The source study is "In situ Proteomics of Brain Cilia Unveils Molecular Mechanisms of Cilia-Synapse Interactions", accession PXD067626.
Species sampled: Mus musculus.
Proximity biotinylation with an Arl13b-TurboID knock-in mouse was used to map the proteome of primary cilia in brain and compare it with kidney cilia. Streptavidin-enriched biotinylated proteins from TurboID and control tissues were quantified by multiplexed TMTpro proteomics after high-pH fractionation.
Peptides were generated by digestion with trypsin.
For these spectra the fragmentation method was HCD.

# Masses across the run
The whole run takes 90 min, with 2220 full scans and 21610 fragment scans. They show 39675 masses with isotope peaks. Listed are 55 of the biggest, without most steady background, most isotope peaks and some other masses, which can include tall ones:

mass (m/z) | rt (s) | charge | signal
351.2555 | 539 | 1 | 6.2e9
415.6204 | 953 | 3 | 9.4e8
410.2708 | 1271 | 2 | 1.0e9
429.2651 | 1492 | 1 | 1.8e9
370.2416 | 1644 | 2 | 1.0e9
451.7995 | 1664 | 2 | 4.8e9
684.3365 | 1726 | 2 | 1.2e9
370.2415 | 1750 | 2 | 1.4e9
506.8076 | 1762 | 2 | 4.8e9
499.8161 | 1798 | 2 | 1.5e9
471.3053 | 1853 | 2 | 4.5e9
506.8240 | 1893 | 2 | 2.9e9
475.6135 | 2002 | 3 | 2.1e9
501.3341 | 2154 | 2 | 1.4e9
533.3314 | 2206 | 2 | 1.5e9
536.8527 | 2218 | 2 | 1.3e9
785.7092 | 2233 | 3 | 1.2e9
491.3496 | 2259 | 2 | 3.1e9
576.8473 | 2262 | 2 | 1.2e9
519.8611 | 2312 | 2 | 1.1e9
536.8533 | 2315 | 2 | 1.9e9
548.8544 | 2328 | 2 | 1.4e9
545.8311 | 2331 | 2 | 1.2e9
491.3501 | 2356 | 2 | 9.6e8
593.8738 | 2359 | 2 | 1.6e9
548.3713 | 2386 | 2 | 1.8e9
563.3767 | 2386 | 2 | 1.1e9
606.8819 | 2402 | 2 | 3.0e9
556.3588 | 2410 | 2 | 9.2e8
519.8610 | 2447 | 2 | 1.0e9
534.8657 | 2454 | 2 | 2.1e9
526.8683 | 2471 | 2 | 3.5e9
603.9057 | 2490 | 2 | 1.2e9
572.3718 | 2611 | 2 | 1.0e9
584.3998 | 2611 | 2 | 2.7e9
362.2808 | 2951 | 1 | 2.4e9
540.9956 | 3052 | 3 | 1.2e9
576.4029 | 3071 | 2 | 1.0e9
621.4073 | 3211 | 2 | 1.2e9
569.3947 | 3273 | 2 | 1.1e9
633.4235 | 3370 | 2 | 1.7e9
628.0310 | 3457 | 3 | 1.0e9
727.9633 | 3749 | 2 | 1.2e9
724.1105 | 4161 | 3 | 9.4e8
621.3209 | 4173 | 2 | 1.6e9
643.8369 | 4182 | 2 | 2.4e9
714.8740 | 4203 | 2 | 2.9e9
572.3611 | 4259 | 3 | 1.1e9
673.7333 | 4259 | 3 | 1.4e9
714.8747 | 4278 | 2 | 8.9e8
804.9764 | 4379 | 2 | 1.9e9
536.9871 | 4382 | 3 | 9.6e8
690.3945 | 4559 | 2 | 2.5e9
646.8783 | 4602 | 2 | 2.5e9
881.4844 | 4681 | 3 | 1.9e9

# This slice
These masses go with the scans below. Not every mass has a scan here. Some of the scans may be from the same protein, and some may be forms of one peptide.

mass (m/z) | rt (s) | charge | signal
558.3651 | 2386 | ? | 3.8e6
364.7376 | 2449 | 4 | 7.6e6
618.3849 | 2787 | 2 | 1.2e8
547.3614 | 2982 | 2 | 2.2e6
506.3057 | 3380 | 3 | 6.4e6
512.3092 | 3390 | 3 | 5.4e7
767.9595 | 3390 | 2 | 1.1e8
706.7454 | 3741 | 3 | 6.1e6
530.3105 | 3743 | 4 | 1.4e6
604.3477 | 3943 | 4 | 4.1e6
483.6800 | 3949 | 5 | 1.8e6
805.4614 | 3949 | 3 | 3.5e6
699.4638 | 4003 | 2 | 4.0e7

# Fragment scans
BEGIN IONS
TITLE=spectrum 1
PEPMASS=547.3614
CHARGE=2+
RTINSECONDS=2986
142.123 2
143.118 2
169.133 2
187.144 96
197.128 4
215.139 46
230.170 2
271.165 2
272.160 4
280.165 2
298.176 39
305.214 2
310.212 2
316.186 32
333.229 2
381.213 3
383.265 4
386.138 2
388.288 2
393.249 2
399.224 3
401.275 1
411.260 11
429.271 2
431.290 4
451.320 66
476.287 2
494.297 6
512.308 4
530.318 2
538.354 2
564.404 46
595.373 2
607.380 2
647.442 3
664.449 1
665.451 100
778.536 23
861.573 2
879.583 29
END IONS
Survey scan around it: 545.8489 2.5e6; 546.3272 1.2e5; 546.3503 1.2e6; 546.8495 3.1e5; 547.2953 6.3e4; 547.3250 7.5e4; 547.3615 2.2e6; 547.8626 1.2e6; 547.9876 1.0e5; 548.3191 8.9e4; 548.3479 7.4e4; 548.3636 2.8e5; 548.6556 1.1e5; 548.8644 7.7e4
Peak labels:
187.144	a2
197.128	b2-H2O
215.139	b2
298.176	b3-H2O
305.214	tag ion
316.186	b3
401.275	a4
411.260	b4-H2O
429.271	b4
431.290	y5-H2O 2+
451.320	y1
512.308	b5-H2O
530.318	b5
538.354	parent-H2O 2+
564.404	y2
647.442	y3-H2O
665.451	y3
778.536	y4
861.573	y5-H2O
879.583	y5
Best candidate: TITITLK[TMTpro]
Match confidence: firm, 99%
Protein: Synaptojanin-1 (Synj1, Q8CHC4)

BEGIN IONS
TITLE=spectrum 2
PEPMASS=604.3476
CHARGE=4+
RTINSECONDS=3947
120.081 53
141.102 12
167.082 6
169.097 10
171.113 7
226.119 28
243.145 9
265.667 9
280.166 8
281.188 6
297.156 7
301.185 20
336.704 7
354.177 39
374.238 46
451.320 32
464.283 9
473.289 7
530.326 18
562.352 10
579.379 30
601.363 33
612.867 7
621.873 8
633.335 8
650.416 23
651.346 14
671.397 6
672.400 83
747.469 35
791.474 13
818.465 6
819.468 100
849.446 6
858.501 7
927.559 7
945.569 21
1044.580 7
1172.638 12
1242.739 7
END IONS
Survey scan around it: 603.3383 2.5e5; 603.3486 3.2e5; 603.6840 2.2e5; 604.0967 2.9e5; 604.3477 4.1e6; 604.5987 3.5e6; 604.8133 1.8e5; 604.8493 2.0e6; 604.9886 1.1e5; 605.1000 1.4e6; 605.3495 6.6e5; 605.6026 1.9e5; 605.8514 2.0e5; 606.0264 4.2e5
Peak labels:
120.081	imm F
141.102	internal-PA-CO
169.097	internal-PA
226.119	internal-PQ
297.156	internal-PAQ
354.177	internal-PQQ
374.238	y4 2+
451.320	y1
464.283	y6-H2O 2+
473.289	y6 2+
530.326	b2
562.352	y2-NH3
579.379	y2
601.363	b3
612.867	y9-H2O 2+
621.873	y9 2+
650.416	y3
651.346	internal-PQQPSL
672.400	b4
747.469	y4
791.474	a5
819.468	b5
927.559	y6-H2O
945.569	y6
1044.580	b7
1172.638	b8
1242.739	y9
Best candidate: [TMTpro]-PQAAFPQQPSLPTPAQK[TMTpro]
Match confidence: firm, 99%
Protein: Synaptojanin-1 (Synj1, Q8CHC4)

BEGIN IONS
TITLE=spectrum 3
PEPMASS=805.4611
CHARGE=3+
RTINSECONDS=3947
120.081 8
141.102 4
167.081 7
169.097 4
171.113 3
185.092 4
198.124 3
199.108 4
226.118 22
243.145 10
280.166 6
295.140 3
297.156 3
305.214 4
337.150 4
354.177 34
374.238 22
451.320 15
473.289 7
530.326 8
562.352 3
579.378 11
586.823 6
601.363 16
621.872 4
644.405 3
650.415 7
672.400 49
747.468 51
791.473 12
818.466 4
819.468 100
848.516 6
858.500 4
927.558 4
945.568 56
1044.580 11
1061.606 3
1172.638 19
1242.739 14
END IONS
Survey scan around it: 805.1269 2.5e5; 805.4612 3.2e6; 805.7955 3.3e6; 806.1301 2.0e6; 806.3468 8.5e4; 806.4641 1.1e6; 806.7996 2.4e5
Same neutral mass as scan 2, at another charge and at about the same time. The peaks in common include that scan's y2, y3, y4, y4 2+, y6, y6 2+, y9 and y9 2+.
Peak labels:
120.081	imm F
141.102	internal-PA-CO
167.081	internal-PS-H2O
169.097	internal-PA
171.113	internal-PT-CO
185.092	internal-PS
198.124	internal-PQ-CO
199.108	internal-PT
226.118	internal-PQ
297.156	internal-PAQ
305.214	tag ion
354.177	internal-PQQ
374.238	y4 2+
451.320	y1
473.289	y6 2+
530.326	b2
562.352	y2-NH3
579.378	y2
601.363	b3
621.872	y9 2+
644.405	a4
650.415	y3
672.400	b4
747.468	y4
791.473	a5
819.468	b5
848.516	y5
927.558	y6-H2O
945.568	y6
1044.580	b7
1172.638	b8
1242.739	y9
Best candidate: [TMTpro]-PQAAFPQQPSLPTPAQK[TMTpro]
Match confidence: firm, 99%
Protein: Synaptojanin-1 (Synj1, Q8CHC4)

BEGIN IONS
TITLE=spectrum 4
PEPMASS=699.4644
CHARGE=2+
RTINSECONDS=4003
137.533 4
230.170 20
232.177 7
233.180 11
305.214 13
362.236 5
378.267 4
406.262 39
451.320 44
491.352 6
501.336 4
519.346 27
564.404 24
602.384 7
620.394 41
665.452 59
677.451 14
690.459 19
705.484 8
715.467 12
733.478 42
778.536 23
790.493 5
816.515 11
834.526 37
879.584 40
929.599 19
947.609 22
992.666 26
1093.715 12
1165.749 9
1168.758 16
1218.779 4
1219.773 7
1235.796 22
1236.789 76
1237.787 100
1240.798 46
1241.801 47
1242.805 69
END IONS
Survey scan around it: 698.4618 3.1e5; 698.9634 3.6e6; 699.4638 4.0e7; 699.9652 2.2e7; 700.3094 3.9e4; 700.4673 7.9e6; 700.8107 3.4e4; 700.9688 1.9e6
Against scan 1, this peptide measures about 304.21 Da heavier. Recurring here: that scan's y1, y2, y3, y4 and y5. Moved by the same mass: scan 1's b2 to 519.346, b3 to 620.394, b4 to 733.478, b5 to 834.526.
Peak labels:
305.214	tag ion
378.267	a1
406.262	b1
451.320	y1
491.352	a2
501.336	b2-H2O
519.346	b2
564.404	y2
602.384	b3-H2O
620.394	b3
665.452	y3
690.459	parent-H2O 2+
705.484	a4
715.467	b4-H2O
733.478	b4
778.536	y4
816.515	b5-H2O
834.526	b5
879.584	y5
929.599	b6-H2O
947.609	b6
992.666	y6
Best candidate: [TMTpro]-TITITLK[TMTpro]
Match confidence: firm, 99%
Protein: Synaptojanin-1 (Synj1, Q8CHC4)

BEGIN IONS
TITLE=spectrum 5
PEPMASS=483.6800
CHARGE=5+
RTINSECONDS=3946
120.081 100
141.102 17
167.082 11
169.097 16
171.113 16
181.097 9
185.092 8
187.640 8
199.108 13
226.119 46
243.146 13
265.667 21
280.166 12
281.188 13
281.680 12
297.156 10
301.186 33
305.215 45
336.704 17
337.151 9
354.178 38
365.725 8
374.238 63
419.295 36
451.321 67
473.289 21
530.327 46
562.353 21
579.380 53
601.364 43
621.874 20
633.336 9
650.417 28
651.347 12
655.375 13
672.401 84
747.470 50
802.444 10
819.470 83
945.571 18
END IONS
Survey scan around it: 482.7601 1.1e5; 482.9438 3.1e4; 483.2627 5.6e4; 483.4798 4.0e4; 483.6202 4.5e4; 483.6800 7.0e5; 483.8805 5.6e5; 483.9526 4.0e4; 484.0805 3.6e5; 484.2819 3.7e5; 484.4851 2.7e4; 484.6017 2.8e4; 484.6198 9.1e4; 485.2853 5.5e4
The same neutral mass as scan 3, at another charge and at about the same time. The peaks in common include scan 3's y1, y2, y3, y4, y4 2+, y6, y6 2+ and y9 2+.
Peak labels:
120.081	imm F
141.102	internal-PA-CO
167.082	internal-PS-H2O
169.097	internal-PA
171.113	internal-PT-CO
181.097	internal-PT-H2O
185.092	internal-PS
199.108	internal-PT
226.119	internal-PQ
281.680	y2-NH3 2+
297.156	internal-PAQ
305.215	tag ion
354.178	internal-PQQ
365.725	y4-NH3 2+
374.238	y4 2+
451.321	y1
473.289	y6 2+
530.327	b2
562.353	y2-NH3
579.380	y2
601.364	b3
621.874	y9 2+
650.417	y3
651.347	internal-PQQPSL
655.375	b4-NH3
672.401	b4
747.470	y4
802.444	b5-NH3
819.470	b5
945.571	y6
Best candidate: [TMTpro]-PQAAFPQQPSLPTPAQK[TMTpro]
Match confidence: firm, 99%
Protein: Synaptojanin-1 (Synj1, Q8CHC4)

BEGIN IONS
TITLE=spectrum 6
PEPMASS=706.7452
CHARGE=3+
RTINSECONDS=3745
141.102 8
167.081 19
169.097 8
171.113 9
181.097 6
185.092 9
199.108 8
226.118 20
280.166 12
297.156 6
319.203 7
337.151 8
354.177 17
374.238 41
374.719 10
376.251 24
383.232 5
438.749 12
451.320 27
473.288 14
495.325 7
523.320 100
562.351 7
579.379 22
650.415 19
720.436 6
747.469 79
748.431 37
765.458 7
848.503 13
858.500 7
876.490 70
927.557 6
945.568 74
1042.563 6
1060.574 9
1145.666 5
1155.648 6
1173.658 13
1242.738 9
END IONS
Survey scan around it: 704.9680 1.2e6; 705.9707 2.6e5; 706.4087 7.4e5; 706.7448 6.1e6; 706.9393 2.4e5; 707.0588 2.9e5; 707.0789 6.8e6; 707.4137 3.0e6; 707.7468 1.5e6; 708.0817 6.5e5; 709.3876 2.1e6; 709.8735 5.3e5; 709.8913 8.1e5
Relative to scan 2, this peptide measures about 296.15 Da lighter. Recurring here: scan 2's y1, y2, y3, y4, y4 2+, y6, y6 2+ and y9. Shifted by that mass: that scan's b4 to 376.251 (b1 here), b5 to 523.320 (b2 here), b7 to 748.431 (b4 here), b8 to 876.490 (b5 here).
Peak labels:
141.102	internal-PA-CO
167.081	internal-PS-H2O
169.097	internal-PA
171.113	internal-PT-CO
181.097	internal-PT-H2O
185.092	internal-PS
199.108	internal-PT
226.118	internal-PQ
297.156	internal-PAQ
354.177	internal-PQQ
374.238	y4 2+
376.251	b1
451.320	y1
473.288	y6 2+
495.325	a2
523.320	b2
562.351	y2-NH3
579.379	y2
650.415	y3
720.436	a4
747.469	y4
748.431	b4
876.490	b5
927.557	y6-H2O
945.568	y6
1042.563	b7-H2O
1060.574	b7
1145.666	a8
1155.648	b8-H2O
1173.658	b8
1242.738	y9
Best candidate: [TMTpro]-AFPQQPSLPTPAQK[TMTpro]
Match confidence: firm, 99%
Protein: Synaptojanin-1 (Synj1, Q8CHC4)

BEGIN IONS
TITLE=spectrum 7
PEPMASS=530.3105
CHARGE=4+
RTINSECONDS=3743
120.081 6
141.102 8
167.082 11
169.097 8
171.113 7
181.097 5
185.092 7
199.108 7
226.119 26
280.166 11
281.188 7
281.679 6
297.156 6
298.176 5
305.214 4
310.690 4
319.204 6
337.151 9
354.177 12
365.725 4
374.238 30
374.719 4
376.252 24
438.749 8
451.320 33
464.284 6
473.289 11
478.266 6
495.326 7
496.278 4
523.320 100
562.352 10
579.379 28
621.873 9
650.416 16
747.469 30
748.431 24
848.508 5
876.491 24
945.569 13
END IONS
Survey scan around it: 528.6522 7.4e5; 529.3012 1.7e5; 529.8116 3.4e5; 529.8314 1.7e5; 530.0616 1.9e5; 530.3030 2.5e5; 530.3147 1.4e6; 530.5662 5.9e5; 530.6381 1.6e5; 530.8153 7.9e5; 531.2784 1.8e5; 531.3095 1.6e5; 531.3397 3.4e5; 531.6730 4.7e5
The same neutral mass as scan 6, at another charge and at about the same time. Recurring here: that scan's b5, y1, y2, y3, y4, y4 2+, y6 and y6 2+.
Peak labels:
120.081	imm F
141.102	internal-PA-CO
167.082	internal-PS-H2O
169.097	internal-PA
171.113	internal-PT-CO
181.097	internal-PT-H2O
185.092	internal-PS
199.108	internal-PT
226.119	internal-PQ
280.166	internal-PSL-H2O
281.679	y2-NH3 2+
297.156	internal-PAQ
298.176	internal-PSL
305.214	tag ion
354.177	internal-PQQ
365.725	y4-NH3 2+
374.238	y4 2+
376.252	b1
451.320	y1
464.284	y6-H2O 2+
473.289	y6 2+
495.326	a2
496.278	internal-PSLPT
523.320	b2
562.352	y2-NH3
579.379	y2
621.873	y9 2+
650.416	y3
747.469	y4
748.431	b4
876.491	b5
945.569	y6
Best candidate: [TMTpro]-AFPQQPSLPTPAQK[TMTpro]
Match confidence: firm, 99%
Protein: Synaptojanin-1 (Synj1, Q8CHC4)

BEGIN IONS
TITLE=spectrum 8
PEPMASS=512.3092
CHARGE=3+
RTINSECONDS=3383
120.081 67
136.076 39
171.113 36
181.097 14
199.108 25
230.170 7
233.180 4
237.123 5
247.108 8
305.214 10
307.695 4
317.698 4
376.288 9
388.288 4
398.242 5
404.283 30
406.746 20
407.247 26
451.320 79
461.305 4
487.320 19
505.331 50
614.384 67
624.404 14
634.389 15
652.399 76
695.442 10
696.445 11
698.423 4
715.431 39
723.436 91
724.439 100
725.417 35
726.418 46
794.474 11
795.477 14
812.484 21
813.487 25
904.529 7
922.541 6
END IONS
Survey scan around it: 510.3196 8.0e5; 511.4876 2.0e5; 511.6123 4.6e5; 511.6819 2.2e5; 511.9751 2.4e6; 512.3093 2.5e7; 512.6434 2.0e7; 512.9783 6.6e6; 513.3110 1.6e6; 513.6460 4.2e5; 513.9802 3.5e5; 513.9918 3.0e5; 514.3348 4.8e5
Peak labels:
120.081	imm F
136.076	imm Y
171.113	internal-PT-CO
181.097	internal-PT-H2O
199.108	internal-PT
305.214	tag ion
307.695	y2 2+
376.288	a1
404.283	b1
406.746	y4 2+
451.320	y1
487.320	b2-H2O
505.331	b2
614.384	y2
624.404	a3
634.389	b3-H2O
652.399	b3
695.442	a4
715.431	y3
723.436	b4
794.474	y4-H2O
812.484	y4
Best candidate: [TMTpro]-VTFAPTYK[TMTpro]
Match confidence: firm, 99%
Protein: Synaptojanin-1 (Synj1, Q8CHC4)

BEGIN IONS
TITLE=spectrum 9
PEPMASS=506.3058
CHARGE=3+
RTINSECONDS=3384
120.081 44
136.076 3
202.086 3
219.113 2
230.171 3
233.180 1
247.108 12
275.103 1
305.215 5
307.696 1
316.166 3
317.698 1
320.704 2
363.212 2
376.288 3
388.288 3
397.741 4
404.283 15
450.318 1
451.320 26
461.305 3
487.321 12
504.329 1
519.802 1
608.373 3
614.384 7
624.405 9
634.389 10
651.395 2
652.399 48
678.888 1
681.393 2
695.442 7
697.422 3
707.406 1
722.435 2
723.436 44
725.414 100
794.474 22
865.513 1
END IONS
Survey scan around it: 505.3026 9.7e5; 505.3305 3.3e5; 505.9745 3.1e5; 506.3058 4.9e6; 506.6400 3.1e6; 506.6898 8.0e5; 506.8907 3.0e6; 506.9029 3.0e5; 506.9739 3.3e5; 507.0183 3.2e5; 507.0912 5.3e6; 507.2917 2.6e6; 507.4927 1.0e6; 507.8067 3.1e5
Against scan 8, the neutral mass is about 18.01 Da lighter. The peaks in common include that scan's b1, b3, b4, y1, y2 and y2 2+. Shifted by that mass, divided by the ion's charge: that scan's y3 to 697.422, y4 to 794.474, y4 2+ to 397.741.
Peak labels:
120.081	imm F
136.076	imm Y
219.113	internal-FA
247.108	internal-T[Dehydrated]Y
305.215	tag ion
307.696	y2 2+
316.166	internal-FAP
376.288	a1
397.741	y4 2+
404.283	b1
451.320	y1
487.321	b2-H2O
614.384	y2
624.405	a3
634.389	b3-H2O
652.399	b3
695.442	a4
697.422	y3
723.436	b4
794.474	y4
865.513	y5
Best candidate: [TMTpro]-VTFAPT[Dehydrated]YK[TMTpro]
Match confidence: good, 90%
Protein: Synaptojanin-1 (Synj1, Q8CHC4)

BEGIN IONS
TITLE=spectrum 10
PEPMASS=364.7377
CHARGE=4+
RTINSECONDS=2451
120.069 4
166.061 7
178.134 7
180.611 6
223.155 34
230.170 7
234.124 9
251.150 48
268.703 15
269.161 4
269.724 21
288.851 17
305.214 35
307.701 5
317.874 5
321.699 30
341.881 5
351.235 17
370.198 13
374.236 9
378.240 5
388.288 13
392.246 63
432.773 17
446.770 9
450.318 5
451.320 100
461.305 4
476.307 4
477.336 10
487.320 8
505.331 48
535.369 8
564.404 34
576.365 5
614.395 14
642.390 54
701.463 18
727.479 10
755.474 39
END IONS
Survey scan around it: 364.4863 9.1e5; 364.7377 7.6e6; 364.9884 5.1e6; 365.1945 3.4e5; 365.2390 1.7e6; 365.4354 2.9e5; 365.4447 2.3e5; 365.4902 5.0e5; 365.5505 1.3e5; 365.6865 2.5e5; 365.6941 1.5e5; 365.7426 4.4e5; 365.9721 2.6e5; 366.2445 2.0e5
Peak labels:
223.155	internal-LH-CO
251.150	internal-LH
305.214	tag ion
317.874	y5 3+
321.699	b3 2+
351.235	y3 2+
378.240	b4 2+
392.246	b1
446.770	b5 2+
451.320	y1
476.307	y5 2+
477.336	a2
487.320	b2-H2O
505.331	b2
564.404	y2
614.395	a3
642.390	b3
701.463	y3
727.479	a4
755.474	b4
Best candidate: [TMTpro]-SLHLHLK[TMTpro]
Match confidence: firm, 99%
Protein: Synaptojanin-1 (Synj1, Q8CHC4) (or a close relative)

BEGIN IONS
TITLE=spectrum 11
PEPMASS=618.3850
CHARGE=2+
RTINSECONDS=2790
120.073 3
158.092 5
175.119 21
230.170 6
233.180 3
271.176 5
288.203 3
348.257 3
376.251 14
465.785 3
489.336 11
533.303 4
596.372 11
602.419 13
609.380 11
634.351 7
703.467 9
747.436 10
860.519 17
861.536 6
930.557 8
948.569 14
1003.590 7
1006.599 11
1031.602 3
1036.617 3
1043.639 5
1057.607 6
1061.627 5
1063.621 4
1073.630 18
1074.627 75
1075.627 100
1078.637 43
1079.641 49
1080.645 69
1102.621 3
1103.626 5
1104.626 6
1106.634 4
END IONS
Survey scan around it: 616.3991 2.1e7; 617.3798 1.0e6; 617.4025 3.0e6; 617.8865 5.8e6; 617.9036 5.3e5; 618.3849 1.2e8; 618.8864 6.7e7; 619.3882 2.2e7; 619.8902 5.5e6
Peak labels:
158.092	y1-NH3
175.119	y1
271.176	y2-NH3
288.203	y2
348.257	a1
376.251	b1
489.336	b2
533.303	y5
602.419	b3
609.380	parent-H2O 2+
634.351	y6
703.467	b4
747.436	y7
860.519	y8
861.536	b6
930.557	b7-H2O
948.569	b7
1043.639	b8-H2O
Best candidate: [TMTpro]-ALLTTGSLR
Match confidence: firm, 99%
Protein: Synaptojanin-1 (Synj1, Q8CHC4)

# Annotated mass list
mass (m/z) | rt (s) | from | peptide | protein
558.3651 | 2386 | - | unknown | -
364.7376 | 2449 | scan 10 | [TMTpro]-SLHLHLK[TMTpro] | Synj1 (or a close relative)
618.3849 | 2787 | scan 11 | [TMTpro]-ALLTTGSLR | Synj1
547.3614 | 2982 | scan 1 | TITITLK[TMTpro] | Synj1
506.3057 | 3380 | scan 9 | [TMTpro]-VTFAPT[Dehydrated]YK[TMTpro] | Synj1
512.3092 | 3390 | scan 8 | [TMTpro]-VTFAPTYK[TMTpro] | Synj1
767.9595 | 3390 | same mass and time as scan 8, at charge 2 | [TMTpro]-VTFAPTYK[TMTpro] | Synj1
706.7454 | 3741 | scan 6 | [TMTpro]-AFPQQPSLPTPAQK[TMTpro] | Synj1
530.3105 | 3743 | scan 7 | [TMTpro]-AFPQQPSLPTPAQK[TMTpro] | Synj1
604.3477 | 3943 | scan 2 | [TMTpro]-PQAAFPQQPSLPTPAQK[TMTpro] | Synj1
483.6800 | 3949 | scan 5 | [TMTpro]-PQAAFPQQPSLPTPAQK[TMTpro] | Synj1
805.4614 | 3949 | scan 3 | [TMTpro]-PQAAFPQQPSLPTPAQK[TMTpro] | Synj1
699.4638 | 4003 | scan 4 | [TMTpro]-TITITLK[TMTpro] | Synj1

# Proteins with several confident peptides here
- Scans 1, 2, 3, 4, 5, 6, 7, 8, 9, 10 and 11: 6 peptides of Synaptojanin-1 (Synj1, Q8CHC4). These scans cover residues 163-169, 495-503, 778-785, 963-969 and 1240-1256 of its 1574 residues. 1 of the peptides could also come from a close relative.